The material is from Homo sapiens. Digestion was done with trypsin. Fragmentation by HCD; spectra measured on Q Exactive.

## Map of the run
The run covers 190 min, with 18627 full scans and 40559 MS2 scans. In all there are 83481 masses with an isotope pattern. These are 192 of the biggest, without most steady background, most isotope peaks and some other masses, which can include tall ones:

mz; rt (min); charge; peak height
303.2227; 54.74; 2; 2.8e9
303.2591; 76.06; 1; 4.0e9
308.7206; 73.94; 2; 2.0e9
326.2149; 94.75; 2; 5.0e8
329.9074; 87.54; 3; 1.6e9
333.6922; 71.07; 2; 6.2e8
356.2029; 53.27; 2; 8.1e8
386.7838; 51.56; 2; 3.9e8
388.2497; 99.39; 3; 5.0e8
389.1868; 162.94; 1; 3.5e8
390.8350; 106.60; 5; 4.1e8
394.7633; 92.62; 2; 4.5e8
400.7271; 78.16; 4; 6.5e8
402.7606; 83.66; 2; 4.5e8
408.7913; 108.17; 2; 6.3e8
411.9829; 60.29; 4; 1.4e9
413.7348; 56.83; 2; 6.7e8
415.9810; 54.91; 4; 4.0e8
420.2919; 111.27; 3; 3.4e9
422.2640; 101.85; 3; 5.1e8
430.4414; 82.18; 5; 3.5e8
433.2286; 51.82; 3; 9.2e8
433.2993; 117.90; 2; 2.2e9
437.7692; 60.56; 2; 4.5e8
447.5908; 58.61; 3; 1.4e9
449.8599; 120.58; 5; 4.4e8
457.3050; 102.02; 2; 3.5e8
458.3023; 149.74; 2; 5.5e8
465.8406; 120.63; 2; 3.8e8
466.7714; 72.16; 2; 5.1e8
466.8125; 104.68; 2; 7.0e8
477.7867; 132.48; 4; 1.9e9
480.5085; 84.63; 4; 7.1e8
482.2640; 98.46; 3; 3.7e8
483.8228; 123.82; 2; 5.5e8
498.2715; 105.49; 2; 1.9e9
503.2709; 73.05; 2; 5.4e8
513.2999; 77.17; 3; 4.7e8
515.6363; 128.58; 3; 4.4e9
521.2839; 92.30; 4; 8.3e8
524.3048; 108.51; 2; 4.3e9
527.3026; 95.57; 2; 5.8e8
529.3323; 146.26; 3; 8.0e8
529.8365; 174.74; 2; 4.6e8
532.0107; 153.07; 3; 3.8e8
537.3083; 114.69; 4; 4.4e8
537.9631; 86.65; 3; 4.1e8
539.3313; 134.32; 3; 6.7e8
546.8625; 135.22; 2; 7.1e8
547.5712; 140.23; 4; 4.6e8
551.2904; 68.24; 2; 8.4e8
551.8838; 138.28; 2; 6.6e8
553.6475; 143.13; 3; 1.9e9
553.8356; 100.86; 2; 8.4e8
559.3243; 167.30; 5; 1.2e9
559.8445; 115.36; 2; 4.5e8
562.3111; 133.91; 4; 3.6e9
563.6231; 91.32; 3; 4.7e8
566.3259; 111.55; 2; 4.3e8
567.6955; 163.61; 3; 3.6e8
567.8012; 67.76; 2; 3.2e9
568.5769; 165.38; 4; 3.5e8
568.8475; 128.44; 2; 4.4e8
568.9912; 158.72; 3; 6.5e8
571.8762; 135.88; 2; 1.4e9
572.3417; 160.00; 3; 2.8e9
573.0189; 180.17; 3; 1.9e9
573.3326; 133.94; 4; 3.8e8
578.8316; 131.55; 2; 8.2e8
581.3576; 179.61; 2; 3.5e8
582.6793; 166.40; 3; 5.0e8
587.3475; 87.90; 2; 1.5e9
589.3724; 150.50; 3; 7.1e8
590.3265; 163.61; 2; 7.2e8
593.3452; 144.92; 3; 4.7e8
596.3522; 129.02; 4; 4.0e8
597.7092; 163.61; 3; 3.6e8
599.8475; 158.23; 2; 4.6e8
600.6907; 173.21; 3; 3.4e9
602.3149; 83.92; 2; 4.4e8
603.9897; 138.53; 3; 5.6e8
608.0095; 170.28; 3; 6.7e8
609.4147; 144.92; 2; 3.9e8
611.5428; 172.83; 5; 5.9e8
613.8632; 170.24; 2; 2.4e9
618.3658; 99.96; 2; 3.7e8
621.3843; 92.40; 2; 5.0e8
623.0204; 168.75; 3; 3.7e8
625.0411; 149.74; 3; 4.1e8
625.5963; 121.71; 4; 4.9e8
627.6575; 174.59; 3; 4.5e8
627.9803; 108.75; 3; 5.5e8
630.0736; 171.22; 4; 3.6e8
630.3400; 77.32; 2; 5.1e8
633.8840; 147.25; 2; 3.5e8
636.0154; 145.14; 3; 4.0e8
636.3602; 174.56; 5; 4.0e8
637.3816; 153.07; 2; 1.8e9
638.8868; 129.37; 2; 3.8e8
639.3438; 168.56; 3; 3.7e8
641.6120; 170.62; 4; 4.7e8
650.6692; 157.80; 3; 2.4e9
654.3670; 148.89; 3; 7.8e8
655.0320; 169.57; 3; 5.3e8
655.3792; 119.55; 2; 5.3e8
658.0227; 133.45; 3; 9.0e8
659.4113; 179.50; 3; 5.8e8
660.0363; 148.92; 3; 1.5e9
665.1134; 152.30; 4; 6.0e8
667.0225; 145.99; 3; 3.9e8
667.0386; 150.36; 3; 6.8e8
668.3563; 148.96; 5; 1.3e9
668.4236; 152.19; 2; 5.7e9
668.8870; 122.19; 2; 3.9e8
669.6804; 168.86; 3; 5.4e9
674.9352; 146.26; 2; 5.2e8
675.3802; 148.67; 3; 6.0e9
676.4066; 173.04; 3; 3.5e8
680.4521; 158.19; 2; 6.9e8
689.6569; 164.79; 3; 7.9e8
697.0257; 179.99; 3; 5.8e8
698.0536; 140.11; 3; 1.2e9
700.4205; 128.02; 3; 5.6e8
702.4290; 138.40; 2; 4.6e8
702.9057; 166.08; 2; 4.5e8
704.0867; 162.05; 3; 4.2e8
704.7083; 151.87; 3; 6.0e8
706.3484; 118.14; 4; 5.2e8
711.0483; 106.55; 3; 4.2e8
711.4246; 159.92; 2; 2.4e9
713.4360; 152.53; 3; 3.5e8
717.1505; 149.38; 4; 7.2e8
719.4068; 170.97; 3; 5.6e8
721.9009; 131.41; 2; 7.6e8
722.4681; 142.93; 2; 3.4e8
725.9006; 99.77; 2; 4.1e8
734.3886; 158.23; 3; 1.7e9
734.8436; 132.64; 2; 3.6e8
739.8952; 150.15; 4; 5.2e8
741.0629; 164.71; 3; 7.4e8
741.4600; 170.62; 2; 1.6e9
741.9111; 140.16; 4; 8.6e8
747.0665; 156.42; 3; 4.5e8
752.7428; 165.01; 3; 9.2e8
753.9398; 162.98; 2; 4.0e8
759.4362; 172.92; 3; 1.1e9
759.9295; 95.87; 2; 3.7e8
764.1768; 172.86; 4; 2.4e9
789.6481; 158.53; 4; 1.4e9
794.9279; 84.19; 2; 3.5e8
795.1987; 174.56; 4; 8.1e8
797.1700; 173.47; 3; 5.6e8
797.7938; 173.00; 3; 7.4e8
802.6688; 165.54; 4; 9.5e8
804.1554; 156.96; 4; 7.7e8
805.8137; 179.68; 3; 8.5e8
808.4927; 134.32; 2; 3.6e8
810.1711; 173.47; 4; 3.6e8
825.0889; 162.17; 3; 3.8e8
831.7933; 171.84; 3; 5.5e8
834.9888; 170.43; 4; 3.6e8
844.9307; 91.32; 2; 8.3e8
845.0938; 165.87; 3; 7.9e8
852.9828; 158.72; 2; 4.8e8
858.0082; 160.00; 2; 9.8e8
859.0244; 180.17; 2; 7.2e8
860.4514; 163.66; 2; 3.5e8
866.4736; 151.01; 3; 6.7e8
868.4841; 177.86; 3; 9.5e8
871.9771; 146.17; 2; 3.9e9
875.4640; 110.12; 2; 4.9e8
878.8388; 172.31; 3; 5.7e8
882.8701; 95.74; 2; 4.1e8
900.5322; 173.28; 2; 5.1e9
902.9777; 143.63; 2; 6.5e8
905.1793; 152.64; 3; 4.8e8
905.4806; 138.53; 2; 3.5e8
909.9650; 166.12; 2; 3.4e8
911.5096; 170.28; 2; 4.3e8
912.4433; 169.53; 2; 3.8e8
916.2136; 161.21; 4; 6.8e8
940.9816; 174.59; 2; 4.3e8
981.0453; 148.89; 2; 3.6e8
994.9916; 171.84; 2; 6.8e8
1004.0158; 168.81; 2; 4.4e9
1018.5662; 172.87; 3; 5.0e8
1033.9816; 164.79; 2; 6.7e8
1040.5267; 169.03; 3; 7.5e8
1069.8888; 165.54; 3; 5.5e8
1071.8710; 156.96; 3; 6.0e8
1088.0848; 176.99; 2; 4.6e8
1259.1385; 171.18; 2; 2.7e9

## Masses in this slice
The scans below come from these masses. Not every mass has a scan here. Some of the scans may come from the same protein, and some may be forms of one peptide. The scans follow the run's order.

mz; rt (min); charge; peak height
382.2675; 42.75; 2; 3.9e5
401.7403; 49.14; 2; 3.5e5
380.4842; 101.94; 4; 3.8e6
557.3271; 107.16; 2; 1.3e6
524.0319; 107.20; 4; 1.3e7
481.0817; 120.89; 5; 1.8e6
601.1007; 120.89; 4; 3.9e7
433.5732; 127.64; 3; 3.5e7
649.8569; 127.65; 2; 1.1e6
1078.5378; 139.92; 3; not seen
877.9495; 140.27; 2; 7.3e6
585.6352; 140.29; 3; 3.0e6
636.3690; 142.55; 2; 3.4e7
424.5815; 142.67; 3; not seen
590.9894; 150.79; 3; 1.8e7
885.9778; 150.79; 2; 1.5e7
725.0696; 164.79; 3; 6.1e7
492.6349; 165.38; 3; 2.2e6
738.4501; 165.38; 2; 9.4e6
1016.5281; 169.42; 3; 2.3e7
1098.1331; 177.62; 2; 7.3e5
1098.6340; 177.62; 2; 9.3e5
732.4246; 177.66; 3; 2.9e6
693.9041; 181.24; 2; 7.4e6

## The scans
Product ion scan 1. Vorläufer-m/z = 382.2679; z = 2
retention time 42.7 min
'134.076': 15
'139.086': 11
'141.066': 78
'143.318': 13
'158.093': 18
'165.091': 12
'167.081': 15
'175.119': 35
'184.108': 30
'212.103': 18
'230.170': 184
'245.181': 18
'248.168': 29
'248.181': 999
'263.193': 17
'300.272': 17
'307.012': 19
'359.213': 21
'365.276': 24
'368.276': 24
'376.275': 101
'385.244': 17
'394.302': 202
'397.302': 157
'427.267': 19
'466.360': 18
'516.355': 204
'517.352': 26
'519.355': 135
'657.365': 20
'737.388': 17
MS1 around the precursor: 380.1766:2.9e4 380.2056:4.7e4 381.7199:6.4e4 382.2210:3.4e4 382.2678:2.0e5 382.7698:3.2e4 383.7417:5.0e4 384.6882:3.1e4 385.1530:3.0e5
Peaks accounted for: none made
Interpretation: no confident match

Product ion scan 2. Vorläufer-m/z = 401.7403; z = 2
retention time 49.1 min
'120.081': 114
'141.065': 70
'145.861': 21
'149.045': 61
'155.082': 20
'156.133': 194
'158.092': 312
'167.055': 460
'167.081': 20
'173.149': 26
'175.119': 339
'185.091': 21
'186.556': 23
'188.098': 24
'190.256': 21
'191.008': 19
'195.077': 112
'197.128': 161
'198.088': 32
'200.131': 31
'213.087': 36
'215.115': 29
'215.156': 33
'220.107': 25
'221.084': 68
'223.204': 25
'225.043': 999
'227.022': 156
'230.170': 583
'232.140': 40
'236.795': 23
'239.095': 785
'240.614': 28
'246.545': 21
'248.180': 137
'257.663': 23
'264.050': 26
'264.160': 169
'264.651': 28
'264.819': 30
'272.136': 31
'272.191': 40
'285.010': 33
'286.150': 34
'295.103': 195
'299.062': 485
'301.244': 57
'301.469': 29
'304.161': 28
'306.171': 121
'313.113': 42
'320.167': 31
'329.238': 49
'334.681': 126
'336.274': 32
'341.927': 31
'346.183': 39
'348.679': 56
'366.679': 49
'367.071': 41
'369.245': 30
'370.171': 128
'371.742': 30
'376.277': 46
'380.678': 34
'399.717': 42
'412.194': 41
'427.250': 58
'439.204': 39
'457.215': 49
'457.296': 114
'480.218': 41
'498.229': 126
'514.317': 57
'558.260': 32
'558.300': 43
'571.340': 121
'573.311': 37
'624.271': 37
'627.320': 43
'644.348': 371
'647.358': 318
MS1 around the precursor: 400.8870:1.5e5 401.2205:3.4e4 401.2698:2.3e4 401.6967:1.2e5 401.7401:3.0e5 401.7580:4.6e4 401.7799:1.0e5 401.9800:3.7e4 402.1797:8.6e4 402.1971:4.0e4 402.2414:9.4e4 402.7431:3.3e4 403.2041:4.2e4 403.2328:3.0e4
Peaks accounted for: none made
Interpretation: none found

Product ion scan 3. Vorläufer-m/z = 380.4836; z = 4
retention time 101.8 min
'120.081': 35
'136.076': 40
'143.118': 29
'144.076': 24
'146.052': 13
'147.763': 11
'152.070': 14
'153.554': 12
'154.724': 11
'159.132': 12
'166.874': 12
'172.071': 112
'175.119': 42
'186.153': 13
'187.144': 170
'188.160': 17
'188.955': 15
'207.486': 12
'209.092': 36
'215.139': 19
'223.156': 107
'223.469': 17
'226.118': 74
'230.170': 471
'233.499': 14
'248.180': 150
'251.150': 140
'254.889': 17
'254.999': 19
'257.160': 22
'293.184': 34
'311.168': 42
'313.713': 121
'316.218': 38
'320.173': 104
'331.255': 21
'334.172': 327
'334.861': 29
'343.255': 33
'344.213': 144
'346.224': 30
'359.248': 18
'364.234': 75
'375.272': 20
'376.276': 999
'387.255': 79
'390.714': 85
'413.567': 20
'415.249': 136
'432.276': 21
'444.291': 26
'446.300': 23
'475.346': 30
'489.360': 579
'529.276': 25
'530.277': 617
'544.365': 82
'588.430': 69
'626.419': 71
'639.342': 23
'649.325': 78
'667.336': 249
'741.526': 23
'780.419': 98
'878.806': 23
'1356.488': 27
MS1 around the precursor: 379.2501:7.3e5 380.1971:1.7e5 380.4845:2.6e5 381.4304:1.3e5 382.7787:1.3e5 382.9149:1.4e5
Peaks accounted for:
m/z 376.276: y1
m/z 489.360: y2
m/z 626.419: y3
m/z 313.713: y3^2+
m/z 344.213: b1
m/z 415.249: b2
m/z 530.277: b3
m/z 667.336: b4
m/z 334.172: b4^2+
m/z 780.419: b5
m/z 390.714: b5^2+
m/z 359.248: y1-NH3
m/z 649.325: b4-H2O
m/z 316.218: a1
m/z 387.255: a2
m/z 639.342: a4
m/z 223.156: internal-HL-CO
m/z 251.150: internal-HL
m/z 364.234: internal-HLL
m/z 230.170: cleaved tag
Interpretation: (+229.16)-NADHLLHLK(+229.16) (prob. 0.99)
From: U3 small nucleolar RNA-associated protein 4 homolog (UTP4, Q969X6)

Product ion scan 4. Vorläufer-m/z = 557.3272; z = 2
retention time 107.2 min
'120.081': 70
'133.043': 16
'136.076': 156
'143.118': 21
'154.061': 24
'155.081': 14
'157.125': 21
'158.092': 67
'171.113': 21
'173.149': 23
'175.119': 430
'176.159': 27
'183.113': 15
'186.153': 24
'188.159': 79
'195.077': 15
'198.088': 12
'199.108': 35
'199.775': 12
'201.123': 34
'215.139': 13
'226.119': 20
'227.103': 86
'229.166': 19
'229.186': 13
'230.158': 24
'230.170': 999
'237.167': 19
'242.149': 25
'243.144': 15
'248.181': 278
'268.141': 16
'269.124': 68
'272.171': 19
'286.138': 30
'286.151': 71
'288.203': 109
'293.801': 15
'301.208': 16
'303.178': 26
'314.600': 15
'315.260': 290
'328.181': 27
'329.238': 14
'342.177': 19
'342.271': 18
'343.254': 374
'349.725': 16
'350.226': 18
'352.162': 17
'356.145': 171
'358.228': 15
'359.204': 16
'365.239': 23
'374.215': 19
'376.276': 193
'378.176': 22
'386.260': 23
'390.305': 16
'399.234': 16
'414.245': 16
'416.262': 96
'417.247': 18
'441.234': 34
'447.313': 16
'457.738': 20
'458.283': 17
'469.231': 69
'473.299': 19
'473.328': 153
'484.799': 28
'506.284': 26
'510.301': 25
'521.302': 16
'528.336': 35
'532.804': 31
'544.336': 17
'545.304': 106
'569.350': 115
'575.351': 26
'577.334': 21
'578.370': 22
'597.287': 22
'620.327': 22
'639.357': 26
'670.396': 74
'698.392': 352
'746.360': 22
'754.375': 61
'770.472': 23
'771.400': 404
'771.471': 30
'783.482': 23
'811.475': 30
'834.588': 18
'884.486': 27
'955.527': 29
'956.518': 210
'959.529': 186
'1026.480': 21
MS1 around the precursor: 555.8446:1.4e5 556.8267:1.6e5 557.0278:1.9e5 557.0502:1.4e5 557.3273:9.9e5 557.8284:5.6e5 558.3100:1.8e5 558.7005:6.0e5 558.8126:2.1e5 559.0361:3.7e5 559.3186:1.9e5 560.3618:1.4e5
Peaks accounted for:
m/z 175.119: y1
m/z 303.178: y2
m/z 416.262: y3
m/z 545.304: y4
m/z 771.400: y6
m/z 343.254: b1
m/z 569.350: b3
m/z 698.392: b4
m/z 811.475: b5
m/z 158.092: y1-NH3
m/z 286.151: y2-NH3
m/z 399.234: y3-NH3
m/z 754.375: y6-NH3
m/z 315.260: a1
m/z 670.396: a4
m/z 783.482: a5
m/z 356.145: internal-PEE
m/z 469.231: internal-PEEI
m/z 597.287: internal-PEEIQ
m/z 230.170: cleaved tag
Interpretation: (+229.16)-LPEEIQR (prob. 0.95)
From: Mannosyl-oligosaccharide 1,2-alpha-mannosidase IA (MAN1A1, P33908)

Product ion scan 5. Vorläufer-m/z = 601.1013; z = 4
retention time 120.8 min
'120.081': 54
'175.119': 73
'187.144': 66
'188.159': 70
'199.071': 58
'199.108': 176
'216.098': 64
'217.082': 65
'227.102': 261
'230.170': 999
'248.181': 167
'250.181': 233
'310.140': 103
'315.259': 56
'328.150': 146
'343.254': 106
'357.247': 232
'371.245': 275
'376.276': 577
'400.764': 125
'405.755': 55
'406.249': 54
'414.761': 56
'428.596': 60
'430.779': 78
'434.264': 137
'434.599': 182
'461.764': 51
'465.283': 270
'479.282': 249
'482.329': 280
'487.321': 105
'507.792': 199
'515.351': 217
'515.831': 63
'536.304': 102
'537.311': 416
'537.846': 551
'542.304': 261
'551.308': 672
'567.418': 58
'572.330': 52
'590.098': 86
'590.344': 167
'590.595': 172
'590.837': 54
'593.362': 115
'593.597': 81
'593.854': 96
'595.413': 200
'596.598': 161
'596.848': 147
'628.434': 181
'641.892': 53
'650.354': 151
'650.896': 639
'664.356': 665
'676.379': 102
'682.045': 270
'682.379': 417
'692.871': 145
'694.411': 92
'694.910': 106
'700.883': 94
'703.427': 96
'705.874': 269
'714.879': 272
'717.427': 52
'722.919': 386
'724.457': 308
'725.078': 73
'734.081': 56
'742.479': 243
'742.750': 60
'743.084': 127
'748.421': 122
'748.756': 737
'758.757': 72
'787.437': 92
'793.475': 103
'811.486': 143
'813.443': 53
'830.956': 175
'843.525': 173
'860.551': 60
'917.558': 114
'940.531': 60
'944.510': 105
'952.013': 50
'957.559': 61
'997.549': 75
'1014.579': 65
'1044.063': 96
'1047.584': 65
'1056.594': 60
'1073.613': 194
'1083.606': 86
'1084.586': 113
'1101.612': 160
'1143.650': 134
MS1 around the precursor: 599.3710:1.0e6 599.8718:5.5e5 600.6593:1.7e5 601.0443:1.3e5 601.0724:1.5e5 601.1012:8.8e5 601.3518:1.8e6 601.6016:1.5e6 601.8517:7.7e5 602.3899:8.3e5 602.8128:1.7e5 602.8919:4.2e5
Peaks accounted for:
m/z 376.276: y1
m/z 860.551: y5
m/z 430.779: y5^2+
m/z 487.321: y6^2+
m/z 537.846: y7^2+
m/z 650.896: y9^2+
m/z 434.264: y9^3+
m/z 694.411: y10^2+
m/z 722.919: y11^2+
m/z 787.437: y12^2+
m/z 830.956: y13^2+
m/z 952.013: y15^2+
m/z 343.254: b1
m/z 250.181: b2^2+
m/z 371.245: b4^2+
m/z 414.761: b5^2+
m/z 957.559: b6
m/z 479.282: b6^2+
m/z 1014.579: b7
m/z 507.792: b7^2+
m/z 1101.612: b8
m/z 551.308: b8^2+
m/z 664.356: b10^2+
m/z 714.879: b11^2+
m/z 515.351: y2-NH3
m/z 628.434: y3-NH3
m/z 742.479: y4-NH3
m/z 843.525: y5-NH3
m/z 593.362: y8-H2O^2+
m/z 593.854: y8-NH3^2+
m/z 641.892: y9-H2O^2+
m/z 482.329: b2-NH3
m/z 595.413: b3-NH3
m/z 724.457: b4-NH3
m/z 811.486: b5-NH3
m/z 405.755: b5-H2O^2+
m/z 406.249: b5-NH3^2+
m/z 940.531: b6-NH3
m/z 997.549: b7-NH3
m/z 1083.606: b8-H2O
m/z 1084.586: b8-NH3
m/z 542.304: b8-H2O^2+
m/z 705.874: b11-H2O^2+
m/z 315.259: a1
m/z 1073.613: a8
m/z 596.598: precursor-H2O^4+
m/z 596.848: precursor-NH3^4+
m/z 199.071: internal-ES-H2O
m/z 199.108: internal-PE-CO
m/z 216.098: internal-TN
m/z 217.082: internal-ES
m/z 227.102: internal-PE
m/z 310.140: internal-PET-H2O
m/z 328.150: internal-PET
m/z 230.170: cleaved tag
m/z 434.599: y9^3+ isotope
m/z 694.910: y10^2+ isotope
Interpretation: (+229.16)-LRLESEGSPETLTNLRK(+229.16) (prob. 0.99)
From: Very-long-chain (3R)-3-hydroxyacyl-CoA dehydratase 3 (HACD3, Q9P035)

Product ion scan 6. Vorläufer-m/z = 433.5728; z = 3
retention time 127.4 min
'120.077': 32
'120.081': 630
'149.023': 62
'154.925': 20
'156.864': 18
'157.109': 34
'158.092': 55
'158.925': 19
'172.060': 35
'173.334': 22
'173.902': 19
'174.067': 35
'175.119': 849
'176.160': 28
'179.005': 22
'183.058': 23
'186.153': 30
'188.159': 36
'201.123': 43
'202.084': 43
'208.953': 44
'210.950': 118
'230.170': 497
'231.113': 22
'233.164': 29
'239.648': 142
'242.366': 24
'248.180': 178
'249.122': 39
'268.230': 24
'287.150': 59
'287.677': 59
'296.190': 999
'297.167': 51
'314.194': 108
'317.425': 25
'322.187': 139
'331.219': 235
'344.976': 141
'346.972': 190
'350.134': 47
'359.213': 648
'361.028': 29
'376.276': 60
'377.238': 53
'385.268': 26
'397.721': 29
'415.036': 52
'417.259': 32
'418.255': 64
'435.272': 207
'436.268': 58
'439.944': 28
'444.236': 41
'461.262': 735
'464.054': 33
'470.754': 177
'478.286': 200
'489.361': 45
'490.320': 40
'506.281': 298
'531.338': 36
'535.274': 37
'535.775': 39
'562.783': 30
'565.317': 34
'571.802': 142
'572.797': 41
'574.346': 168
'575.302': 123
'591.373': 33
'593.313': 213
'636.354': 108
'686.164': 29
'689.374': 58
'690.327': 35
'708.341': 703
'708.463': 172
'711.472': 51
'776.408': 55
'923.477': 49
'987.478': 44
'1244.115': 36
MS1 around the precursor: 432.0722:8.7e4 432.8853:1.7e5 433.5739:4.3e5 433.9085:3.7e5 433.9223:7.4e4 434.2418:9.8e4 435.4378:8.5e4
Peaks accounted for:
m/z 175.119: y1
m/z 331.219: y2
m/z 478.286: y3
m/z 239.648: y3^2+
m/z 591.373: y4
m/z 296.190: y4^2+
m/z 470.754: y7^2+
m/z 359.213: b1
m/z 506.281: b2
m/z 593.313: b3
m/z 708.341: b4
m/z 157.109: y1-H2O
m/z 158.092: y1-NH3
m/z 314.194: y2-NH3
m/z 461.262: y3-NH3
m/z 574.346: y4-NH3
m/z 287.677: y4-NH3^2+
m/z 689.374: y5-NH3
m/z 776.408: y6-NH3
m/z 923.477: y7-NH3
m/z 575.302: b3-H2O
m/z 690.327: b4-H2O
m/z 565.317: a3
m/z 350.134: internal-FSD
m/z 417.259: internal-IFR
m/z 120.081: imm(F)
m/z 230.170: cleaved tag
Interpretation: (+229.16)-EFSDIFRR (prob. 0.99)
From: Vesicle-fusing ATPase (NSF, P46459)

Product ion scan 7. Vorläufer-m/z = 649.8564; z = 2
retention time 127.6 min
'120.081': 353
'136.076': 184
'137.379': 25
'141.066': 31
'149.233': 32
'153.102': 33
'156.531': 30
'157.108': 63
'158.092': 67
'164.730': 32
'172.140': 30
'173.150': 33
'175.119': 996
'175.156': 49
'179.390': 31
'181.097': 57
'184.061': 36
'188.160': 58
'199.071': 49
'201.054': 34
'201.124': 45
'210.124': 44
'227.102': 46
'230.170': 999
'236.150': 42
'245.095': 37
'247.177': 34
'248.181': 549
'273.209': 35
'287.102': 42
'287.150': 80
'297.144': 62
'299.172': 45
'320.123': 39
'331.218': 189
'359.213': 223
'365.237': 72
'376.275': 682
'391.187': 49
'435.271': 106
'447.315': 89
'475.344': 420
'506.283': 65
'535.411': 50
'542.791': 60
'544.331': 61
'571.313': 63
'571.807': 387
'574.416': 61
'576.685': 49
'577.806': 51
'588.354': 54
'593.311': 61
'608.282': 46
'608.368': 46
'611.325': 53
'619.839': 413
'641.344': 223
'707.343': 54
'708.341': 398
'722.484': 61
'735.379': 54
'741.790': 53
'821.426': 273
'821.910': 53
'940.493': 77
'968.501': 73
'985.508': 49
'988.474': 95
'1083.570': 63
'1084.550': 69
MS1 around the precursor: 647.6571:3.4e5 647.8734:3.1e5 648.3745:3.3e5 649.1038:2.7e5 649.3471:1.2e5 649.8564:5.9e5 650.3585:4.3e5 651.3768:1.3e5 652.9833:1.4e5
The same neutral mass as scan 6, in a different charge state and at about the same time. Shared peaks include scan 6's b1, b2, b3, b4, y1 and y2.
Peaks accounted for:
m/z 175.119: y1
m/z 331.218: y2
m/z 940.493: y7
m/z 359.213: b1
m/z 506.283: b2
m/z 593.311: b3
m/z 708.341: b4
m/z 821.426: b5
m/z 968.501: b6
m/z 157.108: y1-H2O
m/z 158.092: y1-NH3
m/z 641.344: precursor-NH3^2+
m/z 120.081: imm(F)
m/z 230.170: cleaved tag
Interpretation: (+229.16)-EFSDIFRR (prob. 0.98)
From: Vesicle-fusing ATPase (NSF, P46459)

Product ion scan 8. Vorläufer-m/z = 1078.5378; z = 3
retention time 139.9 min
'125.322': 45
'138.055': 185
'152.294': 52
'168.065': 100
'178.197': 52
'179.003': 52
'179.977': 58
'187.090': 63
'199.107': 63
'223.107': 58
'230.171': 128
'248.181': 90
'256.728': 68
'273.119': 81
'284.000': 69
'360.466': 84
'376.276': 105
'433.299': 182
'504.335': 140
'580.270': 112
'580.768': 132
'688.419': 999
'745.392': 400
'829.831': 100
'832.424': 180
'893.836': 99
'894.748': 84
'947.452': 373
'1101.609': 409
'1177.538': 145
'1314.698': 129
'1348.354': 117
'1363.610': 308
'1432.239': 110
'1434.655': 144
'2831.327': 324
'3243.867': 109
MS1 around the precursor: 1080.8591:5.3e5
Peaks accounted for:
m/z 376.276: y1
m/z 433.299: y2
m/z 504.335: y3
m/z 688.419: y5
m/z 1101.609: y9
m/z 745.392: b5
m/z 832.424: b6
m/z 947.452: b7
m/z 1177.538: b9
m/z 1363.610: b11
m/z 1434.655: b12
m/z 199.107: internal-PT
m/z 273.119: internal-SGQ
m/z 230.171: cleaved tag
Interpretation: (+229.16)-EEGSLSDTEADAVSGQLPDPTTNPSAGK(+229.16) at M+2 (prob. 0.90)
From: Leucine-rich repeat-containing protein 47 (LRRC47, Q8N1G4)

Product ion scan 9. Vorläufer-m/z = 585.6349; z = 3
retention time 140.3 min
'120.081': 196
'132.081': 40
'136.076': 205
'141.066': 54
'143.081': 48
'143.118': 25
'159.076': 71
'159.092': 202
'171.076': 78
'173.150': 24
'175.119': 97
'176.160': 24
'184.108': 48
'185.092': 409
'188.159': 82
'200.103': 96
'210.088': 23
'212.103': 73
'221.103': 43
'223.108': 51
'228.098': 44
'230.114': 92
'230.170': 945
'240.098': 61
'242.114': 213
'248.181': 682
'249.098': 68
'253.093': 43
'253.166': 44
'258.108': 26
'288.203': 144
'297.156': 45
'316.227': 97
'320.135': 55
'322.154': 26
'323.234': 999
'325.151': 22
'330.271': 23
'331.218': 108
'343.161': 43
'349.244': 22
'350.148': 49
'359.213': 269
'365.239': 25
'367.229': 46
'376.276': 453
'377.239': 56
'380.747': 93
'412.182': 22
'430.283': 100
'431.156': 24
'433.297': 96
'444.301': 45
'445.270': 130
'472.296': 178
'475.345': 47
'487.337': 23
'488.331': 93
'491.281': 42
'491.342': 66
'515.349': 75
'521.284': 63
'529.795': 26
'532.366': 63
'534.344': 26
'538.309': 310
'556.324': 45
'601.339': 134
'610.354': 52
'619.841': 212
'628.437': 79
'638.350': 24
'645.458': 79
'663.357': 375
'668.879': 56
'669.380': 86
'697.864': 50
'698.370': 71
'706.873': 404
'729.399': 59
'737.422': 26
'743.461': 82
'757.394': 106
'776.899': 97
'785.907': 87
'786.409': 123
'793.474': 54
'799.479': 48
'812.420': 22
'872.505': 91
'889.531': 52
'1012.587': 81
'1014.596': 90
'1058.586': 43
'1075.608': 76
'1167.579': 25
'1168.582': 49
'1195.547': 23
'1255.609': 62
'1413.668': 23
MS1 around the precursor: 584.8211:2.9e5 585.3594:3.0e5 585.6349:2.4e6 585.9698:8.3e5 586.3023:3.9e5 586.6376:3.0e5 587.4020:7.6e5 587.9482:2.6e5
Peaks accounted for:
m/z 376.276: y1
m/z 645.458: y3
m/z 323.234: y3^2+
m/z 380.747: y4^2+
m/z 889.531: y5
m/z 445.270: y5^2+
m/z 1075.608: y6
m/z 538.309: y6^2+
m/z 619.841: y7^2+
m/z 663.357: y8^2+
m/z 706.873: y9^2+
m/z 757.394: y10^2+
m/z 785.907: y11^2+
m/z 185.092: b2
m/z 242.114: b3
m/z 343.161: b4
m/z 515.349: y2-NH3
m/z 628.437: y3-NH3
m/z 743.461: y4-NH3
m/z 872.505: y5-NH3
m/z 1058.586: y6-NH3
m/z 529.795: y6-NH3^2+
m/z 697.864: y9-H2O^2+
m/z 776.899: y11-H2O^2+
m/z 812.420: y12-H2O^2+
m/z 325.151: b4-H2O
m/z 412.182: b5-H2O
m/z 141.066: internal-GT-H2O
m/z 159.076: internal-GT
m/z 212.103: internal-AGT-H2O
m/z 230.114: internal-AGT
m/z 322.154: internal-YW-CO
m/z 350.148: internal-YW
m/z 431.156: internal-WED
m/z 136.076: imm(Y)
m/z 159.092: imm(W)
m/z 230.170: cleaved tag
m/z 698.370: y9-H2O^2+ isotope
m/z 786.409: y11^2+ isotope
Interpretation: (+42.01)-AAGTSSYWEDLRK(+229.16) (prob. 0.99)
From: Golgi SNAP receptor complex member 1 (GOSR1, O95249)

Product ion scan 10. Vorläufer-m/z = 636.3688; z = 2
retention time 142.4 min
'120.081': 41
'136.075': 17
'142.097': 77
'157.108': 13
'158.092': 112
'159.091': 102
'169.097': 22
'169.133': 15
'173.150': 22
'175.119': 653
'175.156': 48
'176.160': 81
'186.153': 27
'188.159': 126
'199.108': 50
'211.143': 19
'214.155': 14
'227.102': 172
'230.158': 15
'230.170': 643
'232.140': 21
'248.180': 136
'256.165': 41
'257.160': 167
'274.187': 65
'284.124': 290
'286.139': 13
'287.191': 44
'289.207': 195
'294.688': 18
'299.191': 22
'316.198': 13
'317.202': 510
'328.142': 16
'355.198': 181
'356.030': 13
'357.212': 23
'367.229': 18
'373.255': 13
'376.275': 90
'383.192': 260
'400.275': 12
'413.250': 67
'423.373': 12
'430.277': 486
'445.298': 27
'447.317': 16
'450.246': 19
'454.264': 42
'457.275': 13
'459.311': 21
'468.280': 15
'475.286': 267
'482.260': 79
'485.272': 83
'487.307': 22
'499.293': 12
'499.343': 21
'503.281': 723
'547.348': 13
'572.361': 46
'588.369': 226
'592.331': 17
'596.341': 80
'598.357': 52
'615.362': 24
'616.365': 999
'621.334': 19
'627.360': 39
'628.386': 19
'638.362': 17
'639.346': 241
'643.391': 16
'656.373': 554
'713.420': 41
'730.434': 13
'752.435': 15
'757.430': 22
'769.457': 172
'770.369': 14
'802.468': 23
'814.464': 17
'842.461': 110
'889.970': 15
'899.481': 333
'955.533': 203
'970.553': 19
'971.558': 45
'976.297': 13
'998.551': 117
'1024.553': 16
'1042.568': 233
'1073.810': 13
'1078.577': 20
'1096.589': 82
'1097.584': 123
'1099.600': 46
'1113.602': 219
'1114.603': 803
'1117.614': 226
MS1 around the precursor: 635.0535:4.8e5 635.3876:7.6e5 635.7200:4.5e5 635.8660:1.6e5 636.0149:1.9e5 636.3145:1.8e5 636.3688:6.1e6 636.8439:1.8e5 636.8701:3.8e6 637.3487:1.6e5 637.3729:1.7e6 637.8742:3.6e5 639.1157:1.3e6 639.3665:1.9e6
Peaks accounted for:
m/z 175.119: y1
m/z 274.187: y2
m/z 373.255: y3
m/z 430.277: y4
m/z 656.373: y6
m/z 769.457: y7
m/z 955.533: y8
m/z 317.202: b1
m/z 503.281: b2
m/z 616.365: b3
m/z 713.420: b4
m/z 842.461: b5
m/z 899.481: b6
m/z 998.551: b7
m/z 157.108: y1-H2O
m/z 158.092: y1-NH3
m/z 257.160: y2-NH3
m/z 413.250: y4-NH3
m/z 638.362: y6-H2O
m/z 639.346: y6-NH3
m/z 752.435: y7-NH3
m/z 485.272: b2-H2O
m/z 598.357: b3-H2O
m/z 289.207: a1
m/z 475.286: a2
m/z 588.369: a3
m/z 814.464: a5
m/z 970.553: a7
m/z 627.360: precursor-H2O^2+
m/z 199.108: internal-PE-CO
m/z 211.143: internal-IP
m/z 227.102: internal-PE
m/z 256.165: internal-GVV
m/z 284.124: internal-PEG
m/z 286.139: internal-EGV
m/z 383.192: internal-PEGV
m/z 482.260: internal-PEGVV
m/z 159.091: imm(W)
m/z 230.170: cleaved tag
Interpretation: (+229.16)-SWIPEGVVR (prob. 0.99)
From: Ras-related protein Rab-27A (RAB27A, P51159)

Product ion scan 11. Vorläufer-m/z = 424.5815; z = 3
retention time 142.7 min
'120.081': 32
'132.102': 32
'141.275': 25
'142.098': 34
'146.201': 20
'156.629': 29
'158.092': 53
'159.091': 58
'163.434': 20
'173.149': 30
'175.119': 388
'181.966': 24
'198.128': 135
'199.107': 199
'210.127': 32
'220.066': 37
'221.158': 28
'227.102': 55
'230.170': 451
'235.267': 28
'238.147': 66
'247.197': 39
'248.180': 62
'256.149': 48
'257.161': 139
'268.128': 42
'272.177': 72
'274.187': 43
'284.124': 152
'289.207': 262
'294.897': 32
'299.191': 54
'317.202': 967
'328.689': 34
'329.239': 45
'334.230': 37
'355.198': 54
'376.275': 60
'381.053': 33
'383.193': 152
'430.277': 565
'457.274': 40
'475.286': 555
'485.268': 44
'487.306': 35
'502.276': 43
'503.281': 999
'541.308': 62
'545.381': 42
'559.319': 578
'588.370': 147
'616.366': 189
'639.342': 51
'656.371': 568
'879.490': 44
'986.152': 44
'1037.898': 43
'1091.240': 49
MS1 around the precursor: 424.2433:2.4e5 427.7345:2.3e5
Same neutral mass as scan 10, at another charge and at about the same time. Shared peaks include that scan's b1, b2, b3, y1, y2, y4 and y6.
Peaks accounted for:
m/z 175.119: y1
m/z 274.187: y2
m/z 430.277: y4
m/z 559.319: y5
m/z 656.371: y6
m/z 328.689: y6^2+
m/z 317.202: b1
m/z 503.281: b2
m/z 616.366: b3
m/z 158.092: y1-NH3
m/z 257.161: y2-NH3
m/z 541.308: y5-H2O
m/z 639.342: y6-NH3
m/z 485.268: b2-H2O
m/z 289.207: a1
m/z 475.286: a2
m/z 588.370: a3
m/z 199.107: internal-PE-CO
m/z 227.102: internal-PE
m/z 284.124: internal-PEG
m/z 383.193: internal-PEGV
m/z 159.091: imm(W)
m/z 230.170: cleaved tag
Interpretation: (+229.16)-SWIPEGVVR (prob. 0.99)
From: Ras-related protein Rab-27A (RAB27A, P51159)

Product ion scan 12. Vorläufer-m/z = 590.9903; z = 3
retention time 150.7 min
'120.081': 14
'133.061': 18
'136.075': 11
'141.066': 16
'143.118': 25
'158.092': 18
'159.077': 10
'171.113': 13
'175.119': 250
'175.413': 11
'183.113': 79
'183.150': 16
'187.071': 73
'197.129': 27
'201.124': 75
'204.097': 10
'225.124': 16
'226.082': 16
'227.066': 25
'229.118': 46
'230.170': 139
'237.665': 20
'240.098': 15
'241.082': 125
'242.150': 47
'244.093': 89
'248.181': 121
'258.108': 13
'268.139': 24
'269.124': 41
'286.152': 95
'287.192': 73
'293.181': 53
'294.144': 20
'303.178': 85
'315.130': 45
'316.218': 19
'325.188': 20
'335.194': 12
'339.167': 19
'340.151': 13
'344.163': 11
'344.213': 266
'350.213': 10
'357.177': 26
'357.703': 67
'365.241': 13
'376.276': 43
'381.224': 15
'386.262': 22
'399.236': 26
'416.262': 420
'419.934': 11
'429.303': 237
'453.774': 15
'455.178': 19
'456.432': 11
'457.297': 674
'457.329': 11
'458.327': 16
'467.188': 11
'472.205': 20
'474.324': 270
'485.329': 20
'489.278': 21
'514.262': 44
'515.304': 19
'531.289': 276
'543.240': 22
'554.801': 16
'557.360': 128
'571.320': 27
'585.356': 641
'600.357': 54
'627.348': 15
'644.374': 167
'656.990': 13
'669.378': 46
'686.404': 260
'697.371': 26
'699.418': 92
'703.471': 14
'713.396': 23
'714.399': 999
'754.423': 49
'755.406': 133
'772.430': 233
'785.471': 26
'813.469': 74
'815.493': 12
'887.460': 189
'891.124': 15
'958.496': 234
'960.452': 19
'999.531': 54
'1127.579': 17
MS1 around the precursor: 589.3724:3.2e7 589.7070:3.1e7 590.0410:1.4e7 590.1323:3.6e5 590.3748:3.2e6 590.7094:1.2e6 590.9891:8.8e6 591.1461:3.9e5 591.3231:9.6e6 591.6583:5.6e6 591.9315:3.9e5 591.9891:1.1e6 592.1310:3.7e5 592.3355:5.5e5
Peaks accounted for:
m/z 175.119: y1
m/z 303.178: y2
m/z 416.262: y3
m/z 531.289: y4
m/z 644.374: y5
m/z 772.430: y6
m/z 887.460: y7
m/z 958.496: y8
m/z 287.192: b1
m/z 344.213: b2
m/z 457.297: b3
m/z 585.356: b4
m/z 714.399: b5
m/z 813.469: b6
m/z 999.531: b8
m/z 158.092: y1-NH3
m/z 286.152: y2-NH3
m/z 399.236: y3-NH3
m/z 514.262: y4-NH3
m/z 627.348: y5-NH3
m/z 754.423: y6-H2O
m/z 755.406: y6-NH3
m/z 697.371: b5-NH3
m/z 316.218: a2
m/z 429.303: a3
m/z 557.360: a4
m/z 686.404: a5
m/z 785.471: a6
m/z 143.118: internal-GL-CO
m/z 159.077: internal-AD-CO
m/z 171.113: internal-GL
m/z 187.071: internal-AD
m/z 201.124: internal-EV-CO
m/z 229.118: internal-EV
m/z 240.098: internal-QE-H2O
m/z 242.150: internal-LQ
m/z 244.093: internal-DQ
m/z 258.108: internal-QE
m/z 315.130: internal-ADQ
m/z 339.167: internal-QEV-H2O
m/z 357.177: internal-QEV
m/z 472.205: internal-DQLD
m/z 230.170: cleaved tag
Interpretation: (+229.16)-GGLQEVADQLDLQR (prob. 0.99)
From: CCR4-NOT transcription complex subunit 8 (CNOT8, Q9UFF9)

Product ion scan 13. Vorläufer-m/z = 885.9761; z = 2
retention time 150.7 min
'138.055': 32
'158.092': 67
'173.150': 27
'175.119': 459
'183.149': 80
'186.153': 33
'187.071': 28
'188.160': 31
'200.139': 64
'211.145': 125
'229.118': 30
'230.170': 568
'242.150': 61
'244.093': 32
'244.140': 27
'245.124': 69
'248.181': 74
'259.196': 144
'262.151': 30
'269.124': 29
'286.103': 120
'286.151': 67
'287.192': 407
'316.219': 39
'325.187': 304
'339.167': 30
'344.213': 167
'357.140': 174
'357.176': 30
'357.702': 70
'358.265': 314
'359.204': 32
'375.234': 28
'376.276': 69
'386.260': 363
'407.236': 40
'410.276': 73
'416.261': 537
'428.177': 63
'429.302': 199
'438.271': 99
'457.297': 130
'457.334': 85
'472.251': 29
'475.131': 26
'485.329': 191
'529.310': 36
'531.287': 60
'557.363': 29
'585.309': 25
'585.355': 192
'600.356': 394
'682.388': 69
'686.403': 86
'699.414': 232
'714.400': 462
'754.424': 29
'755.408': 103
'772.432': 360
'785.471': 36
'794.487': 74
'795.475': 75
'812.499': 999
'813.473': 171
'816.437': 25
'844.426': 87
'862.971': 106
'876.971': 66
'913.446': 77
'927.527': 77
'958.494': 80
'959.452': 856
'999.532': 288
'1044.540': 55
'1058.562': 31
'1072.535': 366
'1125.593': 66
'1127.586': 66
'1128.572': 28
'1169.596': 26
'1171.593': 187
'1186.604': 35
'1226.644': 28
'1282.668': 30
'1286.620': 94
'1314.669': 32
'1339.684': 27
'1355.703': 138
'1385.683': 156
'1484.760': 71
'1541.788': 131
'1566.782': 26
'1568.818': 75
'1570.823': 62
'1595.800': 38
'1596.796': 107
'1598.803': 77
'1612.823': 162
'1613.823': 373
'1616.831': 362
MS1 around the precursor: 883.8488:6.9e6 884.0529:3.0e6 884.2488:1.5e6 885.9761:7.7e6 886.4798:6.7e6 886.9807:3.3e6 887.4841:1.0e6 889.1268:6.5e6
The same neutral mass as scan 12, in a different charge state and at about the same time. Shared peaks include scan 12's b5, b6, b8, y1, y3, y4, y6 and y8.
Peaks accounted for:
m/z 175.119: y1
m/z 416.261: y3
m/z 531.287: y4
m/z 772.432: y6
m/z 958.494: y8
m/z 1186.604: y10
m/z 1314.669: y11
m/z 1484.760: y13
m/z 287.192: b1
m/z 344.213: b2
m/z 457.297: b3
m/z 585.355: b4
m/z 714.400: b5
m/z 813.473: b6
m/z 999.532: b8
m/z 1127.586: b9
m/z 1355.703: b11
m/z 158.092: y1-NH3
m/z 286.151: y2-NH3
m/z 754.424: y6-H2O
m/z 755.408: y6-NH3
m/z 259.196: a1
m/z 316.219: a2
m/z 429.302: a3
m/z 557.363: a4
m/z 686.403: a5
m/z 785.471: a6
m/z 876.971: precursor-H2O^2+
m/z 339.167: internal-QEV-H2O
m/z 357.176: internal-QEV
m/z 230.170: cleaved tag
Interpretation: (+229.16)-GGLQEVADQLDLQR (prob. 0.90)
From: CCR4-NOT transcription complex subunit 8 (CNOT8, Q9UFF9)

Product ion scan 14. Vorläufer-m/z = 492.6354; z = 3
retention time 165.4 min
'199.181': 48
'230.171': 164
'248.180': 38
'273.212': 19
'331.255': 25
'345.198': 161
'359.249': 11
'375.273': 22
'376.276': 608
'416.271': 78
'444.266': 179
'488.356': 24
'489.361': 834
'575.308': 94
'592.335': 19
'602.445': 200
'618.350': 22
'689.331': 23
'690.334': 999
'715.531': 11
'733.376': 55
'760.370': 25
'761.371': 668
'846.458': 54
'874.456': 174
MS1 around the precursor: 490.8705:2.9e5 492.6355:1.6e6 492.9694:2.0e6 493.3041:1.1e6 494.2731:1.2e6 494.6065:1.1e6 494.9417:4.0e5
Peaks accounted for:
m/z 376.276: y1
m/z 489.361: y2
m/z 602.445: y3
m/z 715.531: y4
m/z 345.198: b1
m/z 444.266: b2
m/z 575.308: b3
m/z 690.334: b4
m/z 761.371: b5
m/z 874.456: b6
m/z 359.249: y1-NH3
m/z 416.271: a2
m/z 733.376: a5
m/z 846.458: a6
m/z 230.171: cleaved tag
Interpretation: (+229.16)-DVMDALILK(+229.16) (prob. 0.99)
From: Leucine-rich repeat-containing protein 47 (LRRC47, Q8N1G4)

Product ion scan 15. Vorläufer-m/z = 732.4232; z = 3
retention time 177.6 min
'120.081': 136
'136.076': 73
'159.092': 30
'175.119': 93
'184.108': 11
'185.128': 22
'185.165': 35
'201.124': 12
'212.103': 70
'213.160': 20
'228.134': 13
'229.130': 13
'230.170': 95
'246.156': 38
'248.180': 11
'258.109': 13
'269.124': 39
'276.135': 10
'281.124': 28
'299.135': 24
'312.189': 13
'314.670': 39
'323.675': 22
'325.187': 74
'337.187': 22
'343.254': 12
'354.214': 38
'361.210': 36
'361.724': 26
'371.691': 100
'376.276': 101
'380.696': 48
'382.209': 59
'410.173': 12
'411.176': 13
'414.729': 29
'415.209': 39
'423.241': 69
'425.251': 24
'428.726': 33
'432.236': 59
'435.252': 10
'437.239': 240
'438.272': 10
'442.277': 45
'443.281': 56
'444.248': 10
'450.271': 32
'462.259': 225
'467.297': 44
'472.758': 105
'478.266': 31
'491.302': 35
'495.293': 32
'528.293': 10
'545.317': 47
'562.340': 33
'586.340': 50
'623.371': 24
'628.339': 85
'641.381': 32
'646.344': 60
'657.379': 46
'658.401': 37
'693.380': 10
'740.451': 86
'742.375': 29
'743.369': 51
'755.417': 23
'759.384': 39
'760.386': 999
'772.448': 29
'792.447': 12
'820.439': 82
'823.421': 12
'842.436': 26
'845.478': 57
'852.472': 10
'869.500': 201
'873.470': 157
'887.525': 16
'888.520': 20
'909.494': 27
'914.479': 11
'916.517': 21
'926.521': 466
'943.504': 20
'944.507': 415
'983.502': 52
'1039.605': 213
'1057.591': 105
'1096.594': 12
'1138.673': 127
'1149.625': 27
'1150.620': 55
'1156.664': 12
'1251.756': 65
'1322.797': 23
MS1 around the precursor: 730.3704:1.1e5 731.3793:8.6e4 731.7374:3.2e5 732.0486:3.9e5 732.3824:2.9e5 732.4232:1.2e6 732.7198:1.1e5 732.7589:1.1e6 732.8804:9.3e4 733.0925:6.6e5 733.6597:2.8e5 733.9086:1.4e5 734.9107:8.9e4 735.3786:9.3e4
Peaks accounted for:
m/z 175.119: y1
m/z 246.156: y2
m/z 432.236: y3
m/z 545.317: y4
m/z 658.401: y5
m/z 772.448: y6
m/z 869.500: y7
m/z 435.252: y7^2+
m/z 926.521: y8
m/z 1039.605: y9
m/z 1138.673: y10
m/z 1251.756: y11
m/z 1322.797: y12
m/z 361.210: b1
m/z 462.259: b2
m/z 646.344: b4
m/z 760.386: b5
m/z 873.470: b6
m/z 944.507: b7
m/z 1057.591: b8
m/z 1156.664: b9
m/z 229.130: y2-NH3
m/z 415.209: y3-NH3
m/z 528.293: y4-NH3
m/z 641.381: y5-NH3
m/z 755.417: y6-NH3
m/z 852.472: y7-NH3
m/z 909.494: y8-NH3
m/z 444.248: b2-H2O
m/z 628.339: b4-H2O
m/z 742.375: b5-H2O
m/z 845.478: a6
m/z 916.517: a7
m/z 184.108: internal-PN-CO
m/z 185.128: internal-IA
m/z 185.165: internal-IV-CO
m/z 212.103: internal-PN
m/z 213.160: internal-IV
m/z 228.134: internal-NI
m/z 269.124: internal-GPN
m/z 281.124: internal-PSN-H2O
m/z 299.135: internal-PSN
m/z 325.187: internal-PNL
m/z 382.209: internal-LGPN
m/z 438.272: internal-PNLL
m/z 159.092: imm(W)
m/z 230.170: cleaved tag
Interpretation: (+229.16)-MTPSNIAIVLGPNLLWAR (prob. 0.99)
From: Rho GTPase-activating protein 17 (ARHGAP17, Q68EM7)

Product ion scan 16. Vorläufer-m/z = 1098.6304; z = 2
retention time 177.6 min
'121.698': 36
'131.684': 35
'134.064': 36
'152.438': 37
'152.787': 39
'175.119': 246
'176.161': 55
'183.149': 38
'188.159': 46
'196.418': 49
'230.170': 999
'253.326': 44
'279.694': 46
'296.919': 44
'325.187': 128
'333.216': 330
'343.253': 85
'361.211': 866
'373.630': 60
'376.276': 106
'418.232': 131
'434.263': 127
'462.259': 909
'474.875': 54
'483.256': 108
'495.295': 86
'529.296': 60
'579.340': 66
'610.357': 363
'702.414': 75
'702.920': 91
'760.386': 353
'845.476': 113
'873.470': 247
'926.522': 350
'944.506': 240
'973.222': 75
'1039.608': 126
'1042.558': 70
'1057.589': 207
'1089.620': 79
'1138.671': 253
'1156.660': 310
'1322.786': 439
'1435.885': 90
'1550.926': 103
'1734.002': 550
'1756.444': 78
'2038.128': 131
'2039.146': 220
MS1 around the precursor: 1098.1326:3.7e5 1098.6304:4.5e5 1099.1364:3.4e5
Peaks accounted for:
m/z 175.119: y1
m/z 926.522: y8
m/z 1039.608: y9
m/z 1138.671: y10
m/z 1322.786: y12
m/z 1435.885: y13
m/z 1734.002: y16
m/z 361.211: b1
m/z 462.259: b2
m/z 760.386: b5
m/z 873.470: b6
m/z 944.506: b7
m/z 1057.589: b8
m/z 1156.660: b9
m/z 333.216: a1
m/z 434.263: a2
m/z 845.476: a6
m/z 1089.620: precursor-NH3^2+
m/z 325.187: internal-PNL
m/z 483.256: internal-PSNIA
m/z 230.170: cleaved tag
Interpretation: (+229.16)-MTPSNIAIVLGPNLLWAR at M+1 (prob. 0.99)
From: Rho GTPase-activating protein 17 (ARHGAP17, Q68EM7)

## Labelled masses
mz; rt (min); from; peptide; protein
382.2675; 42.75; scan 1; unlabelled; -
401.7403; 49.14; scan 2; unlabelled; -
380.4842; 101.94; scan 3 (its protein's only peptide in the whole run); (+229.16)-NADHLLHLK(+229.16); UTP4 (rests on one peptide)
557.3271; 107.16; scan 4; (+229.16)-LPEEIQR; MAN1A1
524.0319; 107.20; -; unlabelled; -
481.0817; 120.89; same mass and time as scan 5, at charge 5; (+229.16)-LRLESEGSPETLTNLRK(+229.16); HACD3
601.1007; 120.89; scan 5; (+229.16)-LRLESEGSPETLTNLRK(+229.16); HACD3
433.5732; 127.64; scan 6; (+229.16)-EFSDIFRR; NSF
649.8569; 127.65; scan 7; (+229.16)-EFSDIFRR; NSF
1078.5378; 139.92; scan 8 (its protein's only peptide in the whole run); (+229.16)-EEGSLSDTEADAVSGQLPDPTTNPSAGK(+229.16) at M+2; LRRC47 (rests on one peptide)
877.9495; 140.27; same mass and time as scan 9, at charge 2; (+42.01)-AAGTSSYWEDLRK(+229.16); GOSR1
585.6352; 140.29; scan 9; (+42.01)-AAGTSSYWEDLRK(+229.16); GOSR1
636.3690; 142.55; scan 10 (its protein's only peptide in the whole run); (+229.16)-SWIPEGVVR; RAB27A (rests on one peptide)
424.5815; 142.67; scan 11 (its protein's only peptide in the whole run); (+229.16)-SWIPEGVVR; RAB27A (rests on one peptide)
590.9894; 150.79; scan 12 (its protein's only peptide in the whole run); (+229.16)-GGLQEVADQLDLQR; CNOT8 (rests on one peptide)
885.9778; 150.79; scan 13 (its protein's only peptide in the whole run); (+229.16)-GGLQEVADQLDLQR; CNOT8 (rests on one peptide)
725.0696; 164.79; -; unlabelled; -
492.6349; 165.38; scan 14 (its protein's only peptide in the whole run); (+229.16)-DVMDALILK(+229.16); LRRC47 (rests on one peptide)
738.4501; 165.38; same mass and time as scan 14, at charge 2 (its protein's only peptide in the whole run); (+229.16)-DVMDALILK(+229.16); LRRC47 (rests on one peptide)
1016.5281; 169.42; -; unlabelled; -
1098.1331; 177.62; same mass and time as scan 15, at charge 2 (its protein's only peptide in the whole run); (+229.16)-MTPSNIAIVLGPNLLWAR; ARHGAP17 (rests on one peptide)
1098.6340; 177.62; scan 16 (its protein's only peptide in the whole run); (+229.16)-MTPSNIAIVLGPNLLWAR at M+1; ARHGAP17 (rests on one peptide)
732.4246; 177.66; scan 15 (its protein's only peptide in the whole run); (+229.16)-MTPSNIAIVLGPNLLWAR; ARHGAP17 (rests on one peptide)
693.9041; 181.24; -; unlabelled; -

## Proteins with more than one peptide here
- Scans 8 and 14: 2 peptides of Leucine-rich repeat-containing protein 47 (LRRC47, Q8N1G4). These scans cover residues 494-502 and 515-542 of its 583 residues.